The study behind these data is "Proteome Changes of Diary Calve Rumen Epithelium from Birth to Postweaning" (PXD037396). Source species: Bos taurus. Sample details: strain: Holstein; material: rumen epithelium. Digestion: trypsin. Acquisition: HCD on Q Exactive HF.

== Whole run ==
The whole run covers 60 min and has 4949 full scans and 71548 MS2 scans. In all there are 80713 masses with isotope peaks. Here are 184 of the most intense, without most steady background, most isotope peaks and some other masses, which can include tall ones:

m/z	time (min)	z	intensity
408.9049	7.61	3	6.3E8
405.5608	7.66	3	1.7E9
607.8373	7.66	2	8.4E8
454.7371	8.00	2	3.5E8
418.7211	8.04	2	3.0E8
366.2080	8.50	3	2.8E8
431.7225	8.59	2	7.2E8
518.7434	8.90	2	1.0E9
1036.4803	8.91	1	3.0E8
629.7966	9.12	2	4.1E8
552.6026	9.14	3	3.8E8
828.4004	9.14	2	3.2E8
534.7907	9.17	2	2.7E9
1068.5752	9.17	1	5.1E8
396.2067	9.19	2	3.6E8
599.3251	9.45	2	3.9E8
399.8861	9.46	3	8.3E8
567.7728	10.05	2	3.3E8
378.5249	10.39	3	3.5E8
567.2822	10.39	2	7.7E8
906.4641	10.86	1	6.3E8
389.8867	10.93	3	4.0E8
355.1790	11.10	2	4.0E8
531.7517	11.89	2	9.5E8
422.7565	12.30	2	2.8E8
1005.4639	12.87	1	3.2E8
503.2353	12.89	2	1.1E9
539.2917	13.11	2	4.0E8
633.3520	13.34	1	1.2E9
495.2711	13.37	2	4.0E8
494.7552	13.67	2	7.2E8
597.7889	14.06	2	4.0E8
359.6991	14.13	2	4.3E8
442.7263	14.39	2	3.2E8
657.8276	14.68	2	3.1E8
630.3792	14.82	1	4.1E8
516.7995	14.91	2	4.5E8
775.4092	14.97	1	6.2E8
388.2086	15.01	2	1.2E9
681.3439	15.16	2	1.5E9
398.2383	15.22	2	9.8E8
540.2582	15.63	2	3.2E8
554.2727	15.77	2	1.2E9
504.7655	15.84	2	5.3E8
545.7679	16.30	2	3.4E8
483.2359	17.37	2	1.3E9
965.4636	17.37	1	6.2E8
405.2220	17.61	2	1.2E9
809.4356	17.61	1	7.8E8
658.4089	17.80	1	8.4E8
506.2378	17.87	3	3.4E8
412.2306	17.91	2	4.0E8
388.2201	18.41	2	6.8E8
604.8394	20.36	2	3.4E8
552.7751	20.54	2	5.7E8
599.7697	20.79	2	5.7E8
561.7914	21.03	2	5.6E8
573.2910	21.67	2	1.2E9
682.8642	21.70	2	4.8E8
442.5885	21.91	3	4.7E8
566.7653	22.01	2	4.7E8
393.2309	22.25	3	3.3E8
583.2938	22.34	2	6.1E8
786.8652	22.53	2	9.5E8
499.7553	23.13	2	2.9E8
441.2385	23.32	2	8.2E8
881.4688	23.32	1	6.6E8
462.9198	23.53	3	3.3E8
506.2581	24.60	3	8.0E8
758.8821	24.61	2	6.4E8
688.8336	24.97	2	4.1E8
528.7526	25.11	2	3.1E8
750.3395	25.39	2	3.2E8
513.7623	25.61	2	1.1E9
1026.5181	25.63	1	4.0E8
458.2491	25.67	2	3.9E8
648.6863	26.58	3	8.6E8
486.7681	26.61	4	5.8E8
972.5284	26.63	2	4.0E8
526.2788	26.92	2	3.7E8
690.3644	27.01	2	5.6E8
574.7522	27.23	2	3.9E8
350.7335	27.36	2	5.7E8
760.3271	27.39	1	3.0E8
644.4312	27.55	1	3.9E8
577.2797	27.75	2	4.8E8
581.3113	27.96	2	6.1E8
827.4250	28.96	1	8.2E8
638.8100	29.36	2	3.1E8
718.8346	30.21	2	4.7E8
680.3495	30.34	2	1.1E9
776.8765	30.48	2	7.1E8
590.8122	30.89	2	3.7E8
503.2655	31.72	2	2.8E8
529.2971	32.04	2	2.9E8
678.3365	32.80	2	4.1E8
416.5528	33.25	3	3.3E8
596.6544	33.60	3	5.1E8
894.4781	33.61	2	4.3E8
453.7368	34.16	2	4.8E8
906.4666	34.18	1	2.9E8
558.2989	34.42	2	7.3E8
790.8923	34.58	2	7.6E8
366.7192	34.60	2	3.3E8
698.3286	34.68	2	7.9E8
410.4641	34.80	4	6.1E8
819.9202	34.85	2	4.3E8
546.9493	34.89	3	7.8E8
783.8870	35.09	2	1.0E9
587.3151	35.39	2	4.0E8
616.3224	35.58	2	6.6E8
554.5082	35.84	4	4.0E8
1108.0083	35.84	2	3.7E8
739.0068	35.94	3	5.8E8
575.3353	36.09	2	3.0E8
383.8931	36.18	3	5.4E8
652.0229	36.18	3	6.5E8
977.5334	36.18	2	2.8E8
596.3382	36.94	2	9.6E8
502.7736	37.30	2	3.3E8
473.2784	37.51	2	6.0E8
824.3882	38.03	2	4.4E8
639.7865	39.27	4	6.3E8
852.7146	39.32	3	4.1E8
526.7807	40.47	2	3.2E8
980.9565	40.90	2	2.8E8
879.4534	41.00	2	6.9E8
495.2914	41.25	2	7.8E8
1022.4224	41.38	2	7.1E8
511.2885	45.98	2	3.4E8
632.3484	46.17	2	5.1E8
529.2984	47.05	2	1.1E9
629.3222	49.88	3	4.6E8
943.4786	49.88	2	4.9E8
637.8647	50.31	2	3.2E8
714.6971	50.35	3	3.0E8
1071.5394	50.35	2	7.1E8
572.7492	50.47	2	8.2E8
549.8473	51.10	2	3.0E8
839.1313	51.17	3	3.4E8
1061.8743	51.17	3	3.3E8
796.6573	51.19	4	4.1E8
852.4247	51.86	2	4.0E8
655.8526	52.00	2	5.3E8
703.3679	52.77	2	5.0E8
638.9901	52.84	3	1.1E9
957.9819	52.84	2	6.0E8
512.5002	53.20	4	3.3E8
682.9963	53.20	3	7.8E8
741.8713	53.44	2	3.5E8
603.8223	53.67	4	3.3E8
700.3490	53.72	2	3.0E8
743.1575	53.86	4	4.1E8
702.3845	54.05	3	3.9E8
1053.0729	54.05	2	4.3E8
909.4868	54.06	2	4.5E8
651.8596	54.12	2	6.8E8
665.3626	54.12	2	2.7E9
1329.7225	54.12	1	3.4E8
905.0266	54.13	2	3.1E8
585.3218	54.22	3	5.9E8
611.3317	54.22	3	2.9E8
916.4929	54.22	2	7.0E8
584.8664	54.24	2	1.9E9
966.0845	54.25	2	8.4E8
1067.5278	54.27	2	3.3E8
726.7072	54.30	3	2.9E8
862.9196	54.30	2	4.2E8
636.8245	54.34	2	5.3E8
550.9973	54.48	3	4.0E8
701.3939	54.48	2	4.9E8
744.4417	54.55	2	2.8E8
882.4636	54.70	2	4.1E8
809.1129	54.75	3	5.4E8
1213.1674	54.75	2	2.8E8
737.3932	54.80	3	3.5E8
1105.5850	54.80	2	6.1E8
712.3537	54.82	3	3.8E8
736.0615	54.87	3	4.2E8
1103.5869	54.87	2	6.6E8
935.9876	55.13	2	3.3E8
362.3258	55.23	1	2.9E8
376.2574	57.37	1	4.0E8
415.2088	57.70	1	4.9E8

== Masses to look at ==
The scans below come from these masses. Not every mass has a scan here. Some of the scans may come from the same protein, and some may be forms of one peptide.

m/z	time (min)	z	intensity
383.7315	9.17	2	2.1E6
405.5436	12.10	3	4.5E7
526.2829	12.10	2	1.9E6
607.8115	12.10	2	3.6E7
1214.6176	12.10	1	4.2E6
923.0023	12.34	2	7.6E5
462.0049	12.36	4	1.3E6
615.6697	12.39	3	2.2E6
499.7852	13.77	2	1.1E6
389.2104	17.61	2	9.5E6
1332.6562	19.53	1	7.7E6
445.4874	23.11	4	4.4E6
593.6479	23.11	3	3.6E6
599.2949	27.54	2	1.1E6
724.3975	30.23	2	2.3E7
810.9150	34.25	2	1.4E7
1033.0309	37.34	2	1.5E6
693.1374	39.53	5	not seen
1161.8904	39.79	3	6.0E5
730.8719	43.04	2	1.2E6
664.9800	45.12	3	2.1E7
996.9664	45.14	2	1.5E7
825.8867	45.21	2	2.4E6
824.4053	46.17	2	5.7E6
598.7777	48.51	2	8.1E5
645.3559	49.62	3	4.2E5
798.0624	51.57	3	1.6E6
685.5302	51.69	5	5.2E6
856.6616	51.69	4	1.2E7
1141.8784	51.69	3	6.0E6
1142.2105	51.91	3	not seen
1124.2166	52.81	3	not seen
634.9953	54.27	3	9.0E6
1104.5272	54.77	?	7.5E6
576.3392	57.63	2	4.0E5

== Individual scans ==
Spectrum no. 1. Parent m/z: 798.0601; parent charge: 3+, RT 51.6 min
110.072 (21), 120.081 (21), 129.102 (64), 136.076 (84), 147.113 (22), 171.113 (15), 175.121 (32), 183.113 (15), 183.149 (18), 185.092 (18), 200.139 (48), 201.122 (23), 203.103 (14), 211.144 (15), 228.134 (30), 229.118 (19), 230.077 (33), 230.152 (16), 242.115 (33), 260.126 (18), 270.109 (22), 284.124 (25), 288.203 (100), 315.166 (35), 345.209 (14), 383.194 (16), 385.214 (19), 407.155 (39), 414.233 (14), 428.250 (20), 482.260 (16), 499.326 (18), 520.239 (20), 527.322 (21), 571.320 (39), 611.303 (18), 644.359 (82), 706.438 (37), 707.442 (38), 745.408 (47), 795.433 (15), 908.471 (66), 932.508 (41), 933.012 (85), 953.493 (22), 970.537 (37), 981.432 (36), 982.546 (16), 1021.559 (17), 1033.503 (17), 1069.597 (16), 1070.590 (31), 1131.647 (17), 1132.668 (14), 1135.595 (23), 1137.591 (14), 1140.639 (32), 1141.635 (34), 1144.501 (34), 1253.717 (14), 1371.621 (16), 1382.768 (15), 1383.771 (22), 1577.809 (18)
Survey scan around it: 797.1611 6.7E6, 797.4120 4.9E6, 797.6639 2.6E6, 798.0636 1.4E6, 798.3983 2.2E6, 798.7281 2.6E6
Peak labels:
* 147.113 = y1
* 644.359 = y6
* 745.408 = y7
* 908.471 = y8
* 1021.559 = y9
* 1135.595 = y10
* 230.152 = b2
* 981.432 = b8
* 1144.501 = b9
* 1371.621 = b11
* 129.102 = y1-H2O
* 284.124 = internal PAD
* 120.081 = F immonium
* 136.076 = Y immonium
Candidate sequences: {"TKFSEDC(+57.02)LYLNIYTPADLTK": "probable, 90%"}
Source protein: Carboxylic ester hydrolase (BREH1, Q5MYB8)

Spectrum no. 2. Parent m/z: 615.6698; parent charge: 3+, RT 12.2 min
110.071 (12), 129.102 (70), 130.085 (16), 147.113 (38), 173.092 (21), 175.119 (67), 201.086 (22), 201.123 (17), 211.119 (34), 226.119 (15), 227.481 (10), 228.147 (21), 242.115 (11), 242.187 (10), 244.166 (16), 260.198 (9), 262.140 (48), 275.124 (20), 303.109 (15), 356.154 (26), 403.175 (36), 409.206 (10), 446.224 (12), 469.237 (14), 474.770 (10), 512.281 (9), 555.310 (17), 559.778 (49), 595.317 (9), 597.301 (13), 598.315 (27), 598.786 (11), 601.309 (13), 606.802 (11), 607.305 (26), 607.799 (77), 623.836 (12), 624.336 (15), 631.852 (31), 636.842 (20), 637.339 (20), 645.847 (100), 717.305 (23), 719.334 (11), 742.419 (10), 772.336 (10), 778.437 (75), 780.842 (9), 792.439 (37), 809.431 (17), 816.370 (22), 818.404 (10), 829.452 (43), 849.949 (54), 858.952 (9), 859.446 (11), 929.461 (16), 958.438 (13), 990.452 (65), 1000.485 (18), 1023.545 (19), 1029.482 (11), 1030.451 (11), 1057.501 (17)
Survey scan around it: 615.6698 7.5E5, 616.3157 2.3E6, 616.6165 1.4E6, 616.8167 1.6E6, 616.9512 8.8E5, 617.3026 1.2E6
Peak labels:
* 147.113 = y1
* 262.140 = y2
* 555.310 = y5
* 624.336 = y12++
* 809.431 = y16++
* 228.147 = b2
* 792.439 = b8
* 474.770 = b9++
* 595.317 = b12++
* 645.847 = b13++
* 849.949 = b17++
* 129.102 = y1-H2O
* 130.085 = y1-NH3
* 211.119 = b2-NH3
* 636.842 = b13-H2O++
* 637.339 = b13-NH3++
* 242.115 = internal PSG
* 409.206 = internal PPVD
Candidate sequences: {"ARPTATPPRPSGTPPVDK": "probable, 90%"}
Source protein: Microtubule-associated protein 4 (MAP4, P36225)
Likely co-fragmented peptide: RMDSPASAAAVR, 2+, precursor 616.32. Ions: y1 175.119, b3 403.175, y8 742.419, b8 816.370, y9 829.452, b10 958.438, b11 1057.501

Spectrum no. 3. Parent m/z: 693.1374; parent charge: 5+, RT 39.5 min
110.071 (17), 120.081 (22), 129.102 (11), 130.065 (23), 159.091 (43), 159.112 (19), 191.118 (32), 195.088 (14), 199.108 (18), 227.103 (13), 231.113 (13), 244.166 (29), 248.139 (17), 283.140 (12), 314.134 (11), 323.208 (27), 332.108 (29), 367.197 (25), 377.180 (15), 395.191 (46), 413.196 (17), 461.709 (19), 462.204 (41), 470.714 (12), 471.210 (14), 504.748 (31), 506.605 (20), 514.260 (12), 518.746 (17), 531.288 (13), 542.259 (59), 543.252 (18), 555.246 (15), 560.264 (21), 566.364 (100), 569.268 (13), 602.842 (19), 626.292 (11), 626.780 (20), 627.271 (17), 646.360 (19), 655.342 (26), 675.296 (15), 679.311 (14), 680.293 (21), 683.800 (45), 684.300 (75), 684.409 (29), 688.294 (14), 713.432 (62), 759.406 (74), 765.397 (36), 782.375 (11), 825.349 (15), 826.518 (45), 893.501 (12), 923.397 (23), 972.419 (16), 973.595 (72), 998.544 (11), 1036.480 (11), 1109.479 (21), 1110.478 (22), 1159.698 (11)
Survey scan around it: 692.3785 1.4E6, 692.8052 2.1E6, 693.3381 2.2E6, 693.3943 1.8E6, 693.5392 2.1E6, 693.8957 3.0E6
Peak labels:
* 531.288 = y5
* 765.397 = y7
* 893.501 = y8
* 602.842 = y11++
* 646.360 = y12++
* 759.406 = y14++
* 506.605 = y14+++
* 514.260 = y5-NH3
* 679.311 = b12-H2O++
* 191.118 = a2
* 283.140 = internal PAN
* 314.134 = internal PES
* 110.071 = H immonium
* 120.081 = F immonium
* 159.091 = W immonium
Candidate sequences: {"AFQFVEAHGEVC(+57.02)PANWTPESPTIKPHPTASR": "uncertain, 60%"}
Source protein: Thioredoxin-dependent peroxide reductase, mitochondrial (PRDX3, P35705), if the peptide is right

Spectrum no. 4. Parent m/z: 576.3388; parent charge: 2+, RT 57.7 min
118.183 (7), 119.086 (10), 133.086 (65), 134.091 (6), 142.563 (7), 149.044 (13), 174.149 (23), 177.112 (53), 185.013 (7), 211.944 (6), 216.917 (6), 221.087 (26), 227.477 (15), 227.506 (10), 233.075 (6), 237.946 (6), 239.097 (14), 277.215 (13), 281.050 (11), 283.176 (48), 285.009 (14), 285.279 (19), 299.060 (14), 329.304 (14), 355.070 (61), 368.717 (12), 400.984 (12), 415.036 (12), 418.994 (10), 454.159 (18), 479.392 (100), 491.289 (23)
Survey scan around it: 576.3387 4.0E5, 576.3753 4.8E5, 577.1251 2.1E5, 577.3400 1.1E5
Peak labels: no assignments
Candidate sequences: no reliable match

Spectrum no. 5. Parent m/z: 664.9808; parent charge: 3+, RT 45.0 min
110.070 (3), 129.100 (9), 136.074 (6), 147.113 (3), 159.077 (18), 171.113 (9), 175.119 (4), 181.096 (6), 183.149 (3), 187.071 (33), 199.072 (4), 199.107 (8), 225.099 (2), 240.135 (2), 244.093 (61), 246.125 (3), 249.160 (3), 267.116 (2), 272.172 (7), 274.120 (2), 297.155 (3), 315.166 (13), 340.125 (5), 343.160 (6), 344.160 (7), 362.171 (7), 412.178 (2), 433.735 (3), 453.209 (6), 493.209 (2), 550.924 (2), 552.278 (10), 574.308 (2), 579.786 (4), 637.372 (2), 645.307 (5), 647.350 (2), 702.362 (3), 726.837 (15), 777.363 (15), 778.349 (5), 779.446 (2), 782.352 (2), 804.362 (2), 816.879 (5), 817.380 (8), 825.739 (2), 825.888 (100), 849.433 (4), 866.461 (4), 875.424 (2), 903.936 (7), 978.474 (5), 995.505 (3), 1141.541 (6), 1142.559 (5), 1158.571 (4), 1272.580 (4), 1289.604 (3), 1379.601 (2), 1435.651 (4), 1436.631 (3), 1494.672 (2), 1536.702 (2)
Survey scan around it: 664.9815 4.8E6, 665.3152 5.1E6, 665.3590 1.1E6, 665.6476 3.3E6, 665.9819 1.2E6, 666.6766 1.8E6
Peak labels:
* 175.119 = y1
* 272.172 = y2
* 866.461 = y6
* 433.735 = y6++
* 995.505 = y7
* 1158.571 = y8
* 579.786 = y8++
* 1289.604 = y9
* 645.307 = y9++
* 726.837 = y10++
* 777.363 = y11++
* 825.888 = y12++
* 875.424 = y13++
* 903.936 = y14++
* 187.071 = b2
* 244.093 = b3
* 343.160 = b4
* 574.308 = y4-NH3
* 702.362 = y5-NH3
* 849.433 = y6-NH3
* 978.474 = y7-NH3
* 1141.541 = y8-NH3
* 1272.580 = y9-NH3
* 1435.651 = y10-NH3
* 1536.702 = y11-NH3
* 816.879 = y12-H2O++
* 817.380 = y12-NH3++
* 159.077 = a2
* 315.166 = a4
* 171.113 = internal PT-CO
* 181.096 = internal PT-H2O
* 199.107 = internal PT
* 344.160 = internal PTY-H2O
* 362.171 = internal PTY
* 493.209 = internal PTYM
* 136.074 = Y immonium
Candidate sequences: {"DAGVPTYMYEFQYRPR": "secure, 99%"}
Source protein: Carboxylic ester hydrolase (BREH1, Q5MYB8)

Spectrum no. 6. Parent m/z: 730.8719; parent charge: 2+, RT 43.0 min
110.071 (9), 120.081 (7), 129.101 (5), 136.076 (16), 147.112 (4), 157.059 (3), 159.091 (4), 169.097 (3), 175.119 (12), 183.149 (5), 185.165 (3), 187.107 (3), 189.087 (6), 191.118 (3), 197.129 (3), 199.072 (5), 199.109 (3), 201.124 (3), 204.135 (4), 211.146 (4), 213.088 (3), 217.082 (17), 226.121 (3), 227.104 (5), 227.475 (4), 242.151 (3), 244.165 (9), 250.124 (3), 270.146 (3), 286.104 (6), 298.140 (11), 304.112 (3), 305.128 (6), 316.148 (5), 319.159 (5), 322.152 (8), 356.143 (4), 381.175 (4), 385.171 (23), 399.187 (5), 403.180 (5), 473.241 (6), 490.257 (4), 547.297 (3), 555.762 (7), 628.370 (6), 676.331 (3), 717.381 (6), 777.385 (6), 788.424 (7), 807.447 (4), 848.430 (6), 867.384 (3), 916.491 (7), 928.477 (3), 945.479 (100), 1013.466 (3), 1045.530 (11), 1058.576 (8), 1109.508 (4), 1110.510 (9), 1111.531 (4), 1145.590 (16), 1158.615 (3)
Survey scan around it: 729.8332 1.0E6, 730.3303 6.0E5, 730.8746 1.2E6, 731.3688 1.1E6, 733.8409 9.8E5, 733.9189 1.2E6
Peak labels:
* 175.119 = y1
* 547.297 = y5
* 676.331 = y6
* 777.385 = y7
* 848.430 = y8
* 945.479 = y9
* 473.241 = y9++
* 1058.576 = y10
* 1145.590 = y11
* 217.082 = b2
* 316.148 = b3
* 403.180 = b4
* 199.072 = b2-H2O
* 298.140 = b3-H2O
* 385.171 = b4-H2O
* 189.087 = a2
* 169.097 = internal PA
* 187.107 = internal VS
* 201.124 = internal TV
* 270.146 = internal PAT
* 399.187 = internal PATE
Candidate sequences: {"DTVSLPATEMALGR": "secure, 99%"}
Source protein: Microtubule-associated protein 4 (MAP4, P36225)
Likely co-fragmented peptide: SSEIEQAVQSLDR, 2+, precursor 731.37. Ions: b3 304.112, y4 490.257, y6 717.381, y7 788.424

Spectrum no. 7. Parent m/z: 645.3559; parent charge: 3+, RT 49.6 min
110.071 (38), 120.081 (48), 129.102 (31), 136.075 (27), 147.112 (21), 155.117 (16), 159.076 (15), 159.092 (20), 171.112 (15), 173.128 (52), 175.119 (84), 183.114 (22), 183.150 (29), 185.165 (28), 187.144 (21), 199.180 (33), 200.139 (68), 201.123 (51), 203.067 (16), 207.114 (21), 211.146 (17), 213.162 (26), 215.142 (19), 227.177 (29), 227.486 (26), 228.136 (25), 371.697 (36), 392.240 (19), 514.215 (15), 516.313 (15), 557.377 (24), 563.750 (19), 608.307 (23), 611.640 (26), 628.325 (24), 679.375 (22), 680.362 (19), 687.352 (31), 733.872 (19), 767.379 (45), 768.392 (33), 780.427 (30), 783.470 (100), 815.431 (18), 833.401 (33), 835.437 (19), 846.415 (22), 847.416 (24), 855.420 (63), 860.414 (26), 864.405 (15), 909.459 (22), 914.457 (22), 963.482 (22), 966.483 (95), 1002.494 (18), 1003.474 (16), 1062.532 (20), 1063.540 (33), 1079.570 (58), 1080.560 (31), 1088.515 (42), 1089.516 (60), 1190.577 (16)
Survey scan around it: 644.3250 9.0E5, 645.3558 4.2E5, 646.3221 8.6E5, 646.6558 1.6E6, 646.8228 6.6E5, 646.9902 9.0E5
Peak labels:
* 175.119 = y1
* 516.313 = y4
* 679.375 = y5
* 780.427 = y6
* 909.459 = y7
* 966.483 = y8
* 1079.570 = y9
* 159.076 = b2
* 371.697 = b7++
* 1062.532 = y9-NH3
* 815.431 = y14-H2O++
* 120.081 = F immonium
* 136.075 = Y immonium
Candidate sequences: {"TGKPFNPLLGETYELVR": "probable, 90%"}
Source protein: Oxysterol-binding protein (OSBPL1A, A0A3Q1MG93)

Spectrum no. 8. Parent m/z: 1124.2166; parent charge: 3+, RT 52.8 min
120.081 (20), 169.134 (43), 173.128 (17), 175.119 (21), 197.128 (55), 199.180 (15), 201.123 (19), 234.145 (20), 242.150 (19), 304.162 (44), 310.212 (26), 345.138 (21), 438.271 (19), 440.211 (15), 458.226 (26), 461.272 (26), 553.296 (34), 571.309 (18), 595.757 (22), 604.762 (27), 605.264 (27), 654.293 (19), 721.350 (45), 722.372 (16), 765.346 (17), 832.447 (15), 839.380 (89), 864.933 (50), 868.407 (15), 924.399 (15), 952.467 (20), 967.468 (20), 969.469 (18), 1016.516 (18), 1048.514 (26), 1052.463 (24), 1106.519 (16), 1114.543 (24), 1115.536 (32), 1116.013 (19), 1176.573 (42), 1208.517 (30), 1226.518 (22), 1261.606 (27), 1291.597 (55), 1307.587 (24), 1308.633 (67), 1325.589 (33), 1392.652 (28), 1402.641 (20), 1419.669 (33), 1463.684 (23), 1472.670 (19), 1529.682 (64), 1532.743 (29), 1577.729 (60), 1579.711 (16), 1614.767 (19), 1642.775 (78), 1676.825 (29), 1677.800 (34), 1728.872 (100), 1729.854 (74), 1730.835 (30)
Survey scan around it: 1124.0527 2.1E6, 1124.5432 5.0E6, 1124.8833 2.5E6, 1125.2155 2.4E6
Peak labels:
* 234.145 = y2
* 461.272 = y4
* 832.447 = y7
* 1048.514 = y9
* 1176.573 = y11
* 1291.597 = y12
* 1419.669 = y13
* 1532.743 = y14
* 1728.872 = y16
* 864.933 = y16++
* 201.123 = b2
* 924.399 = b9
* 1052.463 = b10
* 1226.518 = b12
* 1325.589 = b13
* 1472.670 = b14
* 1529.682 = b15
* 765.346 = b15++
* 1642.775 = b16
* 1402.641 = y13-NH3
* 1614.767 = y15-NH3
* 1208.517 = b12-H2O
* 604.762 = b12-H2O++
* 1307.587 = b13-H2O
* 654.293 = b13-H2O++
* 173.128 = a2
* 169.134 = internal PV-CO
* 197.128 = internal PV
* 242.150 = internal LQ
* 304.162 = internal VFG
* 310.212 = internal IPV
* 345.138 = internal EQS
* 438.271 = internal PVLQ
* 553.296 = internal PVLQD
* 120.081 = F immonium
* 605.264 = b12-H2O++ M+1
Candidate sequences: {"TVIGDHGDEQSSVFGIPVLQDGASEEEINLSK": "secure, 99%"}
Source protein: Carboxylic ester hydrolase (BREH1, Q5MYB8)

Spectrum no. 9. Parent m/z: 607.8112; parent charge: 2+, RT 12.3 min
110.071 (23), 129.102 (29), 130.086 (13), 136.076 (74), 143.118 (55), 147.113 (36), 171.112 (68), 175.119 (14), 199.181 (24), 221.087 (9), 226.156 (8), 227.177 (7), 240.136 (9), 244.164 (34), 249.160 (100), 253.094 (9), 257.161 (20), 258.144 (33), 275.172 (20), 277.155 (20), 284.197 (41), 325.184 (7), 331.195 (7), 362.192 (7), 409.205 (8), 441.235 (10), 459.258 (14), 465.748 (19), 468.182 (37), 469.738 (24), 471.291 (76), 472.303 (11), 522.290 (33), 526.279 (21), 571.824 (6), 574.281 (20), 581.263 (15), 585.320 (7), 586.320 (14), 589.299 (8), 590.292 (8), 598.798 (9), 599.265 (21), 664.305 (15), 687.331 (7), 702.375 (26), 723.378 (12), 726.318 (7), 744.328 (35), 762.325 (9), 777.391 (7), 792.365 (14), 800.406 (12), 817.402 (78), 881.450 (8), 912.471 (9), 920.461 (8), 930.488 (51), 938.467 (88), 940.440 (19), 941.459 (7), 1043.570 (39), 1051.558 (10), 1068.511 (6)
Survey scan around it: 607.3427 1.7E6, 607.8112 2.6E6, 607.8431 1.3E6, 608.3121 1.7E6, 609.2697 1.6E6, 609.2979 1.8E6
Peak labels:
* 147.113 = y1
* 275.172 = y2
* 471.291 = y4
* 586.320 = y5
* 723.378 = y6
* 362.192 = y6++
* 881.450 = y8
* 938.467 = y9
* 469.738 = y9++
* 1051.558 = y10
* 526.279 = y10++
* 277.155 = b2
* 744.328 = b7
* 1068.511 = b10
* 129.102 = y1-H2O
* 130.086 = y1-NH3
* 257.161 = y2-H2O
* 258.144 = y2-NH3
* 920.461 = y9-H2O
* 726.318 = b7-H2O
* 249.160 = a2
* 143.118 = internal LG-CO
* 171.112 = internal LG
* 253.094 = internal HD
* 110.071 = H immonium
* 136.076 = Y immonium
Candidate sequences: {"YLGGTHDPVQK": "secure, 99%"}
Source protein: Carboxylic ester hydrolase (BREH1, Q5MYB8)

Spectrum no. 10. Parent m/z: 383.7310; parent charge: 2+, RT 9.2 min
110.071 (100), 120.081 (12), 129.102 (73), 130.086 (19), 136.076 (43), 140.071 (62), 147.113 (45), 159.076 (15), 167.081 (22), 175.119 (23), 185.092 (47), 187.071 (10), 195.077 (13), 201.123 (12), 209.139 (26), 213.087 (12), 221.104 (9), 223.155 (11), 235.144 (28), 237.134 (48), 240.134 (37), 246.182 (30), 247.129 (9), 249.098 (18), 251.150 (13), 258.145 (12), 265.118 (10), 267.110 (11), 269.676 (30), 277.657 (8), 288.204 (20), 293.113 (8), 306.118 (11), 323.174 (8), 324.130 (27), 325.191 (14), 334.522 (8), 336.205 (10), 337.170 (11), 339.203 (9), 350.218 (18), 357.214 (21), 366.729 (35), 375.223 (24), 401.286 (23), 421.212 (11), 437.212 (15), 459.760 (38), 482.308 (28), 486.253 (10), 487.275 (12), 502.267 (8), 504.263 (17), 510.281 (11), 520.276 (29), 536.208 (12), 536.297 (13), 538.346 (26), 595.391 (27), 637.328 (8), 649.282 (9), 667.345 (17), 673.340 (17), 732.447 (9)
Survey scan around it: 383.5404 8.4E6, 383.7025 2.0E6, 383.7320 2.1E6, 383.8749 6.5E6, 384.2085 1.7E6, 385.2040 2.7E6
Peak labels:
* 147.113 = y1
* 237.134 = b2
* 350.218 = b3
* 129.102 = y1-H2O
* 130.086 = y1-NH3
* 209.139 = a2
* 375.223 = parent-NH3++
* 110.071 = H immonium
Candidate sequences: {"HVLVGNK": "favoured, 65%"}
Source protein: Oxysterol-binding protein (OSBPL1A, A0A3Q1MG93), if the peptide is right

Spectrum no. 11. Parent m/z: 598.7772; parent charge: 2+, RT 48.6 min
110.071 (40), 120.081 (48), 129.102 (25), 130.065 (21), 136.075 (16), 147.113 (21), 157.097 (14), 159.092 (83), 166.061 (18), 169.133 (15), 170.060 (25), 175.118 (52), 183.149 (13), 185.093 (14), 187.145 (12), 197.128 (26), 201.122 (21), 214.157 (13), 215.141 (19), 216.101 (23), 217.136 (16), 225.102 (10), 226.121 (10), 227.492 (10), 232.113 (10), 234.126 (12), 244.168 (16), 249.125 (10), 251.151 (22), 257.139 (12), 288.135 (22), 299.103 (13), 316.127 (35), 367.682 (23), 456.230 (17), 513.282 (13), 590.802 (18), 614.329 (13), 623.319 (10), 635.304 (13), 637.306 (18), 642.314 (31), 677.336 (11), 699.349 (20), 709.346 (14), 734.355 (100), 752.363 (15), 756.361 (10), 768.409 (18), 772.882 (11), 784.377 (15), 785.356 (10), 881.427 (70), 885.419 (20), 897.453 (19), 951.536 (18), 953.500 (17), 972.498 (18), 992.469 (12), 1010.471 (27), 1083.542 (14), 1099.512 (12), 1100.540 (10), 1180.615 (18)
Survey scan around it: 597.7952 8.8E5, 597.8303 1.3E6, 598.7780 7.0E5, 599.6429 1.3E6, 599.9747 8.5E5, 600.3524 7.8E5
Peak labels:
* 175.118 = y1
* 637.306 = y5
* 734.355 = y6
* 367.682 = y6++
* 881.427 = y7
* 1010.471 = y8
* 316.127 = b2
* 992.469 = y8-H2O
* 288.135 = a2
* 120.081 = F immonium
* 159.092 = W immonium
Candidate sequences: {"WEFPNFNSR": "secure, 99%"}
Source protein: FAST kinase domain-containing protein 4 (TBRG4, Q3SZK4)

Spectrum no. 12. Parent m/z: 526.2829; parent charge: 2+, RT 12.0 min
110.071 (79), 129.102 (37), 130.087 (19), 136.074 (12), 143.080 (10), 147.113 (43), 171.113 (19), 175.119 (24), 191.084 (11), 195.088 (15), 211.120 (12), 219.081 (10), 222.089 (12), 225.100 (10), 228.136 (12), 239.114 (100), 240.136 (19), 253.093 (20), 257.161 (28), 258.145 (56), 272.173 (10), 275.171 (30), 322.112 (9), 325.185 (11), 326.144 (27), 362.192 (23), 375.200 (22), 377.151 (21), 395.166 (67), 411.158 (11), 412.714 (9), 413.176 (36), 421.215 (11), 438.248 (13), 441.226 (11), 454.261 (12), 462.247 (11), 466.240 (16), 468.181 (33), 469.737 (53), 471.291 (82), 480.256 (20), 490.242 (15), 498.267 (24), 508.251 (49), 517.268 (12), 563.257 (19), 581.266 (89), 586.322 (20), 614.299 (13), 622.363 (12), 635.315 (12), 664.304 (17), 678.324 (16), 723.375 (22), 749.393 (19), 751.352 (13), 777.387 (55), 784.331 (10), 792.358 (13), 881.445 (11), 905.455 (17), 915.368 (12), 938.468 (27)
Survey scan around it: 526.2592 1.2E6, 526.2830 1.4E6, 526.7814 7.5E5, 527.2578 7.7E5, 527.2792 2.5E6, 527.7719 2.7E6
Compared with scan 9, the neutral mass is about 163.06 Da lighter. The two peak together, so the shorter may have broken off the longer in the ion source. The peaks in common include that scan's y2, y4, y5, y6, y6++, y8, y9 and y9++. Moved by the same mass: scan 9's b7 to 581.266 (b6 here).
Peak labels:
* 147.113 = y1
* 275.171 = y2
* 471.291 = y4
* 586.322 = y5
* 723.375 = y6
* 362.192 = y6++
* 412.714 = y7++
* 881.445 = y8
* 441.226 = y8++
* 938.468 = y9
* 469.737 = y9++
* 171.113 = b2
* 228.136 = b3
* 466.240 = b5
* 581.266 = b6
* 678.324 = b7
* 777.387 = b8
* 129.102 = y1-H2O
* 130.087 = y1-NH3
* 257.161 = y2-H2O
* 258.145 = y2-NH3
* 454.261 = y4-NH3
* 563.257 = b6-H2O
* 438.248 = a5
* 749.393 = a8
* 211.120 = internal TH-CO
* 239.114 = internal TH
* 253.093 = internal HD
* 325.185 = internal PVQ
* 411.158 = internal GTHD
* 110.071 = H immonium
Candidate sequences: {"LGGTHDPVQK": "secure, 99%"}
Source protein: Carboxylic ester hydrolase (BREH1, Q5MYB8)

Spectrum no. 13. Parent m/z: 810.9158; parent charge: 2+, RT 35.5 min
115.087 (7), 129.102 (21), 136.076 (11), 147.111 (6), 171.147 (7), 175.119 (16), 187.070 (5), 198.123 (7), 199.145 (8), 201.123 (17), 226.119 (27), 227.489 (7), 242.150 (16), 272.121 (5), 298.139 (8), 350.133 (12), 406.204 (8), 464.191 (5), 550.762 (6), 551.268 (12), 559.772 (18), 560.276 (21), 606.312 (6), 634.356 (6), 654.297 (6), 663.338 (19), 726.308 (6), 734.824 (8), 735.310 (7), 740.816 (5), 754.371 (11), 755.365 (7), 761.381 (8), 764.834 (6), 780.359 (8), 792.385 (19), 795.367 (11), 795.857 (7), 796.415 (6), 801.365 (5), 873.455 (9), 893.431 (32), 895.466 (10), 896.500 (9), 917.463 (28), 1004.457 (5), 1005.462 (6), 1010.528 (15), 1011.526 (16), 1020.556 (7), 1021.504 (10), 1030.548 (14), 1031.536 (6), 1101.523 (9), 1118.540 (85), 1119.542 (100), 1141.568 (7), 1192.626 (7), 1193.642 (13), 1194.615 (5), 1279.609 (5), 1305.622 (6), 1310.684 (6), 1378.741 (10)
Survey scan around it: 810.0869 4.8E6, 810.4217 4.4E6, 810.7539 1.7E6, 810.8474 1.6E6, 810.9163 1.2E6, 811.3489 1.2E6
Peak labels:
* 147.111 = y1
* 917.463 = y9
* 1030.548 = y10
* 187.070 = b2
* 350.133 = b3
* 761.381 = b7
* 129.102 = y1-H2O
* 1141.568 = y11-NH3
* 136.076 = Y immonium
Candidate sequences: {"EGYLQIGVNTQAAEK": "probable, 90%"}
Source protein: Carboxylic ester hydrolase (BREH1, Q5MYB8)
Likely co-fragmented peptide: GAKPQGSLGVDISVPQTEGSISGSR, 3+, precursor 809.75. Ions: y1 175.119, y4 406.204, y7 663.338, y8 792.385, y9 893.431, b11 1010.528, y11 1118.540

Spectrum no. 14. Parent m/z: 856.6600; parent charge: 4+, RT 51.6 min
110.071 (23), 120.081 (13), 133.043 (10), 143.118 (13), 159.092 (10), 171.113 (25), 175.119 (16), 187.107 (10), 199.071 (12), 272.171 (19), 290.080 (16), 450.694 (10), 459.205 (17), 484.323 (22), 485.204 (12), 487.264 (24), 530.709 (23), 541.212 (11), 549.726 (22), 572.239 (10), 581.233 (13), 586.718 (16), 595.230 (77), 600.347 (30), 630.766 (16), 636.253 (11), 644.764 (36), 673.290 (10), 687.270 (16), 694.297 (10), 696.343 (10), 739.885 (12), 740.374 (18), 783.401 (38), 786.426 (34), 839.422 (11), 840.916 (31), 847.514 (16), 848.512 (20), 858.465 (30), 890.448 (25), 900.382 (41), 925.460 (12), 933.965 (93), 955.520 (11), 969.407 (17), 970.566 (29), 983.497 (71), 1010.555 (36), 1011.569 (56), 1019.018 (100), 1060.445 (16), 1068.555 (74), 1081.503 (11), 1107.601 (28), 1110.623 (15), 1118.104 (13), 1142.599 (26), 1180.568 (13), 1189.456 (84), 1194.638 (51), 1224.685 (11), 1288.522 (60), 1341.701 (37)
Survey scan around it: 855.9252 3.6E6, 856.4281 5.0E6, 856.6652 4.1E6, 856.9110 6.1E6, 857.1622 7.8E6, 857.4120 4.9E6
Peak labels:
* 175.119 = y1
* 272.171 = y2
* 487.264 = y4
* 600.347 = y5
* 786.426 = y6
* 1107.601 = y9
* 1194.638 = y10
* 1341.701 = y11
* 739.885 = y12++
* 783.401 = y13++
* 840.916 = y14++
* 890.448 = y15++
* 933.965 = y16++
* 983.497 = y17++
* 1019.018 = y18++
* 1068.555 = y19++
* 572.239 = b5
* 687.270 = b6
* 900.382 = b8
* 450.694 = b8++
* 530.709 = b9++
* 1189.456 = b10
* 595.230 = b10++
* 1288.522 = b11
* 644.764 = b11++
* 694.297 = b12++
* 925.460 = y16-NH3++
* 586.718 = b10-NH3++
* 636.253 = b11-NH3++
* 143.118 = internal VA-CO
* 171.113 = internal VA
* 187.107 = internal VS
* 290.080 = internal C(+57.02)E
* 110.071 = H immonium
* 120.081 = F immonium
* 133.043 = C(cam) immonium
* 159.092 = W immonium
Candidate sequences: {"ASEFHDVNC(+57.02)EVVAVSVDSHFSHLAWINTPR": "secure, 99%"}
Source protein: Thioredoxin-dependent peroxide reductase, mitochondrial (PRDX3, P35705)

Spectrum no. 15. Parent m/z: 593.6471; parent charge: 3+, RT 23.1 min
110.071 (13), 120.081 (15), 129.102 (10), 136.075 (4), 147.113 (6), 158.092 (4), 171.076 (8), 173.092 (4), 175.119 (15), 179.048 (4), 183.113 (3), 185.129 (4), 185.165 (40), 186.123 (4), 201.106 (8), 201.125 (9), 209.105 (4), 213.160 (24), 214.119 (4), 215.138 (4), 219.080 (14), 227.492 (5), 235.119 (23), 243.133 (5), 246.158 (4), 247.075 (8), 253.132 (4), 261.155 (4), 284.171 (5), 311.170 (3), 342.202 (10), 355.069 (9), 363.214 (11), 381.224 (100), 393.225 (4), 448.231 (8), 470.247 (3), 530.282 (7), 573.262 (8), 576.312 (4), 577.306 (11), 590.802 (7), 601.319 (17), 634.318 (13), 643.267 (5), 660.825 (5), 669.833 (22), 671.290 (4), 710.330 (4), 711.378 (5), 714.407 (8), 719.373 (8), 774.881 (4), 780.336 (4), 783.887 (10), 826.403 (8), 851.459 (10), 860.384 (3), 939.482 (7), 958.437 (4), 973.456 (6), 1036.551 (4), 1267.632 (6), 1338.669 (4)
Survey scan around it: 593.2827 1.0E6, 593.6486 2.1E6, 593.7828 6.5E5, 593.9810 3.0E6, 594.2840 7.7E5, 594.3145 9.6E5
Peak labels:
* 175.119 = y1
* 246.158 = y2
* 393.225 = y3
* 530.282 = y4
* 601.319 = y5
* 714.407 = y6
* 851.459 = y7
* 1036.551 = y9
* 590.802 = y11++
* 1267.632 = y12
* 634.318 = y12++
* 1338.669 = y13
* 669.833 = y13++
* 719.373 = y14++
* 783.887 = y15++
* 213.160 = b2
* 342.202 = b3
* 158.092 = y1-NH3
* 660.825 = y13-H2O++
* 774.881 = y15-H2O++
* 185.165 = a2
* 185.129 = internal IA
* 209.105 = internal AH
* 215.138 = internal LE-CO
* 243.133 = internal LE
* 110.071 = H immonium
* 120.081 = F immonium
Candidate sequences: {"VLEVASGSGQHIAHFAR": "secure, 99%"}
Source protein: Methyltransferase-like 26 (METTL26, Q32KX8)

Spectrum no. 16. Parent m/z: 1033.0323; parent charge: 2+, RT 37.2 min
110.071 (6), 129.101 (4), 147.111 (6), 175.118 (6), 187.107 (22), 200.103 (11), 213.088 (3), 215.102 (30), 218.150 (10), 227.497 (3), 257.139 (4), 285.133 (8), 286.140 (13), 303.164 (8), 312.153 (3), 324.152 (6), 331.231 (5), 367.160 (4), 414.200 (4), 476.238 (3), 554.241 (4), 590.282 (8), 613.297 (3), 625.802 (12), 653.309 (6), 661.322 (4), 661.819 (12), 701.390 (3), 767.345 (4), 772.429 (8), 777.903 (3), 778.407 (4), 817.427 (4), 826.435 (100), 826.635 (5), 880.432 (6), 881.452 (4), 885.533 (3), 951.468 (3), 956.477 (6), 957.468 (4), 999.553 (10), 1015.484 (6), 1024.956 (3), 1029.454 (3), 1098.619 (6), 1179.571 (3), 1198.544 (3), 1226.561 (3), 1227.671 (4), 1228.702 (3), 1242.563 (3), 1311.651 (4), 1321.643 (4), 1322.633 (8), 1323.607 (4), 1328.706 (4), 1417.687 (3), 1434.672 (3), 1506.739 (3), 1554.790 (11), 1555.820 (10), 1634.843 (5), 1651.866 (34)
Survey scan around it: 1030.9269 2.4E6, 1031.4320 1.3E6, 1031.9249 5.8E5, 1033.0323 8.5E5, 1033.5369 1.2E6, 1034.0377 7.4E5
Peak labels:
* 147.111 = y1
* 218.150 = y2
* 331.231 = y3
* 701.390 = y7
* 772.429 = y8
* 885.533 = y9
* 999.553 = y10
* 1098.619 = y11
* 1227.671 = y12
* 1328.706 = y13
* 1554.790 = y15
* 777.903 = y15++
* 1651.866 = y16
* 826.435 = y16++
* 215.102 = b2
* 286.140 = b3
* 414.200 = b4
* 129.101 = y1-H2O
* 1634.843 = y16-NH3
* 817.427 = y16-H2O++
* 881.452 = y17-H2O++
* 590.282 = b6-H2O
* 187.107 = a2
* 200.103 = internal AQ
* 324.152 = internal PPE
* 554.241 = internal PPETE
* 653.309 = internal PPETEV
* 778.407 = y15++ M+1
Candidate sequences: {"DVAQPPETEVNLANNAALAK": "secure, 99%"}
Source protein: Microtubule-associated protein 4 (MAP4, P36225)

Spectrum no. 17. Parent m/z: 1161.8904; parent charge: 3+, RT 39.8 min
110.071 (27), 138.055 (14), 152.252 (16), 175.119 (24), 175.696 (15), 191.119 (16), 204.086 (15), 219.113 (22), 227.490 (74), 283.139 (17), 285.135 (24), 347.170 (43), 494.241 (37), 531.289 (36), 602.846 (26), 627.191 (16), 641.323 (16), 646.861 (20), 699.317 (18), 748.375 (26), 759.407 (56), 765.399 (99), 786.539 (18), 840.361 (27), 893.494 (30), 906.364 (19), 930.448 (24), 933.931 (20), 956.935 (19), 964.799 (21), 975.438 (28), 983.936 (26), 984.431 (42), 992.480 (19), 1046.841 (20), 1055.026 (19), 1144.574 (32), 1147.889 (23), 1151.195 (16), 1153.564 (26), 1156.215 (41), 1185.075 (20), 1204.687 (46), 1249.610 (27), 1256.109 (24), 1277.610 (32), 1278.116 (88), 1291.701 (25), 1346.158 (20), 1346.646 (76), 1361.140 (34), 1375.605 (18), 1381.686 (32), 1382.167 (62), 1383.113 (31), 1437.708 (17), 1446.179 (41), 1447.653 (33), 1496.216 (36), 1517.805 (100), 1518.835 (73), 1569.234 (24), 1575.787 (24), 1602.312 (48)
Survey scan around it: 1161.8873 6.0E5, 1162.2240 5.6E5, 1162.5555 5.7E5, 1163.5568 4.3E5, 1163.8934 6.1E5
Peak labels: no assignments
Candidate sequences: none found

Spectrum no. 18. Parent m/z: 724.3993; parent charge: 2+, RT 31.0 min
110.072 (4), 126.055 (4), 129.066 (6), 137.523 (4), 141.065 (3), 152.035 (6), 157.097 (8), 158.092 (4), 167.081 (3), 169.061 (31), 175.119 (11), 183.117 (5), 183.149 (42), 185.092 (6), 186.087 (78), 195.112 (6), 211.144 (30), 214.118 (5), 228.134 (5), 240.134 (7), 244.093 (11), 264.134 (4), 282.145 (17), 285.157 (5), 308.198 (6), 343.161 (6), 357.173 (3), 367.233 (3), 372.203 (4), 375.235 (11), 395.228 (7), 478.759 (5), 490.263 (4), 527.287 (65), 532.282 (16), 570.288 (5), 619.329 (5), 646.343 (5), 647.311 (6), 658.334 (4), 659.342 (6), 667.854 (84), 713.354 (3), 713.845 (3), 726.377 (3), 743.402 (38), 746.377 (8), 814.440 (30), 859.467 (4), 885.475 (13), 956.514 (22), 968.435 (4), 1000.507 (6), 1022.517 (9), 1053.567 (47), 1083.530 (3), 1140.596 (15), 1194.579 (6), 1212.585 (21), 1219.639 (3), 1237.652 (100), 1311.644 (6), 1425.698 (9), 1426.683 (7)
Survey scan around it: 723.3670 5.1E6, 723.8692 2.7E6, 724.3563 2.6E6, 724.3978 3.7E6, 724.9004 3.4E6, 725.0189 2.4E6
Peak labels:
* 175.119 = y1
* 532.282 = y5
* 647.311 = y6
* 746.377 = y7
* 859.467 = y8
* 956.514 = y9
* 478.759 = y9++
* 1053.567 = y10
* 527.287 = y10++
* 1140.596 = y11
* 1237.652 = y12
* 619.329 = y12++
* 667.854 = y13++
* 211.144 = b2
* 308.198 = b3
* 395.228 = b4
* 158.092 = y1-NH3
* 1219.639 = y12-H2O
* 659.342 = y13-NH3++
* 183.149 = a2
* 367.233 = a4
* 157.097 = internal PS-CO
* 167.081 = internal PS-H2O
* 185.092 = internal PS
* 186.087 = internal QG
* 195.112 = internal PP
* 264.134 = internal PPS-H2O
* 282.145 = internal PPS
Candidate sequences: {"LPPSPPIVDTAQGR": "secure, 99%"}
Source protein: Carboxylic ester hydrolase (BREH1, Q5MYB8)

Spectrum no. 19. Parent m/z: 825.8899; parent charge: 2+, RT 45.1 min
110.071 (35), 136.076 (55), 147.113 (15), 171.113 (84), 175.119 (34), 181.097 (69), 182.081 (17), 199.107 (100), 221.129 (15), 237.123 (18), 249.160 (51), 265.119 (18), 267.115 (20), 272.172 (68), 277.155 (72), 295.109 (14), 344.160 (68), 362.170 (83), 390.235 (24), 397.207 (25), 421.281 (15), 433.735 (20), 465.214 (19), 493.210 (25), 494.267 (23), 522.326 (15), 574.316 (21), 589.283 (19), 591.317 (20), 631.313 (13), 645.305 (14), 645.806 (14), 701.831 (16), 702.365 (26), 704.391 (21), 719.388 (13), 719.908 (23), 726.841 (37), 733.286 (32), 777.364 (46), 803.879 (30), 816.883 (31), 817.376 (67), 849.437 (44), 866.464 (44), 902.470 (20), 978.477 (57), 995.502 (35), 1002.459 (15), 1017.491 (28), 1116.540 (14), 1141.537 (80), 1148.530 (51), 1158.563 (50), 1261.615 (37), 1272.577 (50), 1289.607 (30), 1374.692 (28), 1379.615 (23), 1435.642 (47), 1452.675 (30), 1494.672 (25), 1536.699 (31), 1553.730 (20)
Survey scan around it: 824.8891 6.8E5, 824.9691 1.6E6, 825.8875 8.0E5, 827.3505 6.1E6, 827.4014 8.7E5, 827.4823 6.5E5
Against scan 5, this peptide measures about 342.16 Da lighter. Recurring here: that scan's y6, y6++, y7, y8, y9, y9++, y10++ and y11++.
Peak labels:
* 175.119 = y1
* 272.172 = y2
* 719.388 = y5
* 866.464 = y6
* 433.735 = y6++
* 995.502 = y7
* 1158.563 = y8
* 1289.607 = y9
* 645.305 = y9++
* 1452.675 = y10
* 726.841 = y10++
* 1553.730 = y11
* 777.364 = y11++
* 199.107 = b2
* 362.170 = b3
* 493.210 = b4
* 1379.615 = b10
* 574.316 = y4-NH3
* 702.365 = y5-NH3
* 849.437 = y6-NH3
* 978.477 = y7-NH3
* 1141.537 = y8-NH3
* 1272.577 = y9-NH3
* 1435.642 = y10-NH3
* 1536.699 = y11-NH3
* 181.097 = b2-H2O
* 344.160 = b3-H2O
* 171.113 = a2
* 465.214 = a4
* 816.883 = parent-H2O++
* 817.376 = parent-NH3++
* 237.123 = internal TY-CO
* 265.119 = internal TY
* 267.115 = internal YM-CO
* 295.109 = internal YM
* 136.076 = Y immonium
* 645.806 = y9++ M+1
Candidate sequences: {"PTYMYEFQYRPR": "secure, 99%"}
Source protein: Carboxylic ester hydrolase (BREH1, Q5MYB8)

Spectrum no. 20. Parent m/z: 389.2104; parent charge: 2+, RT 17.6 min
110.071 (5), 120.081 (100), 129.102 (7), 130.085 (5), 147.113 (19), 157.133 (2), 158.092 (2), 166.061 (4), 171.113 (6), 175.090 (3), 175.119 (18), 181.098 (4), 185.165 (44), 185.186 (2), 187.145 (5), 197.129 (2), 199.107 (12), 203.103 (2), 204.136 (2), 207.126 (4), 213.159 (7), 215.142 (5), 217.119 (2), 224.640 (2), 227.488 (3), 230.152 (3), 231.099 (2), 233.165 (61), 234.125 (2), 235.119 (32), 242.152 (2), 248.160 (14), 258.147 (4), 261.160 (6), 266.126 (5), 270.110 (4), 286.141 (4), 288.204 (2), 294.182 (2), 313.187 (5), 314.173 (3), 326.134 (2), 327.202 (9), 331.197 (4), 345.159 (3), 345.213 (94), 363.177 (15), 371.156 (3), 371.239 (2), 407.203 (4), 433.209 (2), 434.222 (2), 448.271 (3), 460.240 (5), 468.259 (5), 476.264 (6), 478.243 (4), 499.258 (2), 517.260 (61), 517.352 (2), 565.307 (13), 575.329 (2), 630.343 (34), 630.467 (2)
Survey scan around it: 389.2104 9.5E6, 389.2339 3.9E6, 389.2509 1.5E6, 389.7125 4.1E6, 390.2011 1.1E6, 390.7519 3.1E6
Peak labels:
* 147.113 = y1
* 248.160 = y2
* 345.213 = y3
* 460.240 = y4
* 517.260 = y5
* 630.343 = y6
* 261.160 = b2
* 433.209 = b4
* 129.102 = y1-H2O
* 130.085 = y1-NH3
* 230.152 = y2-H2O
* 327.202 = y3-H2O
* 233.165 = a2
* 171.113 = internal LG
* 181.098 = internal PT-H2O
* 199.107 = internal PT
* 270.110 = internal GDP
* 286.141 = internal LGD
* 371.156 = internal GDPT
* 120.081 = F immonium
Candidate sequences: {"FLGDPTK": "secure, 99%"}
Source protein: Carboxylic ester hydrolase (BREH1, Q5MYB8)

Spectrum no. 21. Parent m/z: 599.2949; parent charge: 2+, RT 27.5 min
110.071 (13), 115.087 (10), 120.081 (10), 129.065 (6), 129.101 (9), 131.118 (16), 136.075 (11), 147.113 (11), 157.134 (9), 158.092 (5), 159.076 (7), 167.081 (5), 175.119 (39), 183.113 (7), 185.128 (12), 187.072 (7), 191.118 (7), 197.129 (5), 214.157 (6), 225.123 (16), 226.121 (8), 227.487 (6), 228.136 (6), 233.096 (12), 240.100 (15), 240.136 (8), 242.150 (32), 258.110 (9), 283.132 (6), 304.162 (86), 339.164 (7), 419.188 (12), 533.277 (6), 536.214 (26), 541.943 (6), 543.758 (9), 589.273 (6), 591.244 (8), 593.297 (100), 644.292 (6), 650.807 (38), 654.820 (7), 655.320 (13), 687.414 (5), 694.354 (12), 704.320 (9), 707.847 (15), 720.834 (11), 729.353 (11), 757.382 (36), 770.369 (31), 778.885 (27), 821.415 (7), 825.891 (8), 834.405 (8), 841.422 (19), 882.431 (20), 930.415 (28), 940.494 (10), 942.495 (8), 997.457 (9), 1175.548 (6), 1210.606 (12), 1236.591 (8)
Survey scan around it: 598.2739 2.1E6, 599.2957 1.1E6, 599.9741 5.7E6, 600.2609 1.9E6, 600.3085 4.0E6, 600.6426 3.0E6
Peak labels:
* 175.119 = y1
* 593.297 = y5
* 694.354 = y6
* 841.422 = y7
* 940.494 = y8
* 258.110 = b2
* 158.092 = y1-NH3
* 240.100 = b2-H2O
* 339.164 = b3-H2O
* 120.081 = F immonium
* 136.075 = Y immonium
Candidate sequences: {"EQVFTPYTGR": "favoured, 80%"}
Source protein: FAST kinase domain-containing protein 4 (TBRG4, Q3SZK4), if the peptide is right

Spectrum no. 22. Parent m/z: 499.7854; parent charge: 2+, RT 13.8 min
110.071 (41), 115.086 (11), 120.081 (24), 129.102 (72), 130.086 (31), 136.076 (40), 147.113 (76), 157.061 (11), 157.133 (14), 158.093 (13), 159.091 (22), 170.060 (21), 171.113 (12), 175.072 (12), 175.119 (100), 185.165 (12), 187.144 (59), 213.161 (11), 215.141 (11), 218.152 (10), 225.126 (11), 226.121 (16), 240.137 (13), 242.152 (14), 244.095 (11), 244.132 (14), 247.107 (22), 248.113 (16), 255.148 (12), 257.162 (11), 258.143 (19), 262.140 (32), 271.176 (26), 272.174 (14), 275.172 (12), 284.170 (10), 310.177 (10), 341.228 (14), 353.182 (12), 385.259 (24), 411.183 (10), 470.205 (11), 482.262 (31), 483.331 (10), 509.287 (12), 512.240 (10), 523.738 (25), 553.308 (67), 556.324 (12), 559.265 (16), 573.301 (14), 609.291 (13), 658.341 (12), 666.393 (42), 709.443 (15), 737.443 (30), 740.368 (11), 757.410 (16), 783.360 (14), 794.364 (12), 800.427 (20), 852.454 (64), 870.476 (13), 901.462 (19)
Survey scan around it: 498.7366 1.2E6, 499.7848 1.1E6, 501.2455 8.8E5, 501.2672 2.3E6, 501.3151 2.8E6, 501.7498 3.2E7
Peak labels:
* 147.113 = y1
* 262.140 = y2
* 658.341 = y6
* 341.228 = b3
* 553.308 = b5
* 666.393 = b6
* 852.454 = b8
* 129.102 = y1-H2O
* 130.086 = y1-NH3
* 244.132 = y2-H2O
* 157.133 = a2
Candidate sequences: {"ALRPDLADK": "secure, 99%"}
Source protein: 5', 3'-nucleotidase, cytosolic (NT5C, G3X6X2)

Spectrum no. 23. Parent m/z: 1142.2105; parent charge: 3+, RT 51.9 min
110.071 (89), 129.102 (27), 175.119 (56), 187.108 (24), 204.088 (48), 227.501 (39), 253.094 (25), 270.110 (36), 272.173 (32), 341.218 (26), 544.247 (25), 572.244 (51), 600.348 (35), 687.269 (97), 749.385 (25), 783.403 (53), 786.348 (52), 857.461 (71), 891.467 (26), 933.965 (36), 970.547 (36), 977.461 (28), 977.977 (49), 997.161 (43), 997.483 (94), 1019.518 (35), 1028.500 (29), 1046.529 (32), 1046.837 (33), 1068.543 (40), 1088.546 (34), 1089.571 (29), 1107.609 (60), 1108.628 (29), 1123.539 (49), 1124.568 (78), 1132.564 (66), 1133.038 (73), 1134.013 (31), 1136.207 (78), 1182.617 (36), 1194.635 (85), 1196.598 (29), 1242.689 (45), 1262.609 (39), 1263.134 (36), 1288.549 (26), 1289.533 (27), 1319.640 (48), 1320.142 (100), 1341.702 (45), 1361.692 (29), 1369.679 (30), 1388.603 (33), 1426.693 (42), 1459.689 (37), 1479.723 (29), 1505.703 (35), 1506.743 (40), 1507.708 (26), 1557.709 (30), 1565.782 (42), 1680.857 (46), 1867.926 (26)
Peak labels:
* 175.119 = y1
* 272.173 = y2
* 600.348 = y5
* 857.461 = y7
* 970.547 = y8
* 1107.609 = y9
* 1194.635 = y10
* 1341.702 = y11
* 1565.782 = y13
* 783.403 = y13++
* 1680.857 = y14
* 933.965 = y16++
* 1068.543 = y19++
* 1182.617 = y21++
* 1262.609 = y22++
* 1319.640 = y23++
* 1426.693 = y25++
* 572.244 = b5
* 687.269 = b6
* 786.348 = b7
* 1288.549 = b11
* 1557.709 = b14
* 270.110 = b3-H2O
* 544.247 = a5
* 1136.207 = parent-NH3+++
* 187.108 = internal VS
* 253.094 = internal HD
* 110.071 = H immonium
* 1320.142 = y23++ M+1
Candidate sequences: {"ASEFHDVNC(+57.02)EVVAVSVDSHFSHLAWINTPR picked at isotope +1": "secure, 98%"}
Source protein: Thioredoxin-dependent peroxide reductase, mitochondrial (PRDX3, P35705)

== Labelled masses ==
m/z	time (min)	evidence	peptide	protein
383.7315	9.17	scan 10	HVLVGNK (uncertain)	OSBPL1A, if the peptide is right
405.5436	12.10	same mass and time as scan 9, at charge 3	YLGGTHDPVQK	BREH1
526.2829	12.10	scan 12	LGGTHDPVQK	BREH1
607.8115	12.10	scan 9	YLGGTHDPVQK	BREH1
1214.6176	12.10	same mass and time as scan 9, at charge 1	YLGGTHDPVQK	BREH1
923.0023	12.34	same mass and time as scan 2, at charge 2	ARPTATPPRPSGTPPVDK	MAP4
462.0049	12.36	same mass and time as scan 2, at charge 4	ARPTATPPRPSGTPPVDK	MAP4
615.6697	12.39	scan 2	ARPTATPPRPSGTPPVDK	MAP4
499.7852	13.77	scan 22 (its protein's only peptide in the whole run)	ALRPDLADK	NT5C (rests on one peptide)
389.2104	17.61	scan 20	FLGDPTK	BREH1
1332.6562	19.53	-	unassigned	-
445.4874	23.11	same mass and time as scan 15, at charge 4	VLEVASGSGQHIAHFAR	METTL26
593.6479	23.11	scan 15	VLEVASGSGQHIAHFAR	METTL26
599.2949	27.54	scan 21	EQVFTPYTGR (uncertain)	TBRG4, if the peptide is right
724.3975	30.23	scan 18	LPPSPPIVDTAQGR	BREH1
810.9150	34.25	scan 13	EGYLQIGVNTQAAEK	BREH1
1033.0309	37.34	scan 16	DVAQPPETEVNLANNAALAK	MAP4
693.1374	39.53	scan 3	AFQFVEAHGEVC(+57.02)PANWTPESPTIKPHPTASR (uncertain)	PRDX3, if the peptide is right
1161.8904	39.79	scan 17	unassigned	-
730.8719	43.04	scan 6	DTVSLPATEMALGR	MAP4
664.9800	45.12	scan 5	DAGVPTYMYEFQYRPR	BREH1
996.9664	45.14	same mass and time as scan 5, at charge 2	DAGVPTYMYEFQYRPR	BREH1
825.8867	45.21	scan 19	PTYMYEFQYRPR	BREH1
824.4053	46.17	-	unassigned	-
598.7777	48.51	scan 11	WEFPNFNSR	TBRG4
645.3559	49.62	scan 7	TGKPFNPLLGETYELVR	OSBPL1A
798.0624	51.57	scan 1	TKFSEDC(+57.02)LYLNIYTPADLTK	BREH1
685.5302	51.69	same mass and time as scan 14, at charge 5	ASEFHDVNC(+57.02)EVVAVSVDSHFSHLAWINTPR	PRDX3
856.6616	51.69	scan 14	ASEFHDVNC(+57.02)EVVAVSVDSHFSHLAWINTPR	PRDX3
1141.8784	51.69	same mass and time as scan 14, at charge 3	ASEFHDVNC(+57.02)EVVAVSVDSHFSHLAWINTPR	PRDX3
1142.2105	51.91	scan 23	ASEFHDVNC(+57.02)EVVAVSVDSHFSHLAWINTPR picked at isotope +1	PRDX3
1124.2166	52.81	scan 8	TVIGDHGDEQSSVFGIPVLQDGASEEEINLSK	BREH1
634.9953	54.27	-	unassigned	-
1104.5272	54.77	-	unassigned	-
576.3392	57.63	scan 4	unassigned	-

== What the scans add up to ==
- Scans 1, 5, 8, 9, 12, 13, 18, 19 and 20: 9 peptides of Carboxylic ester hydrolase (BREH1, Q5MYB8). These scans cover residues 19-32, 110-129, 307-313, 401-411, 437-452, 461-492 and 522-536 of its 565 residues.
- Scans 2, 6 and 16: 3 peptides of Microtubule-associated protein 4 (MAP4, P36225). These scans cover residues 480-493, 508-527 and 835-852 of its 1072 residues.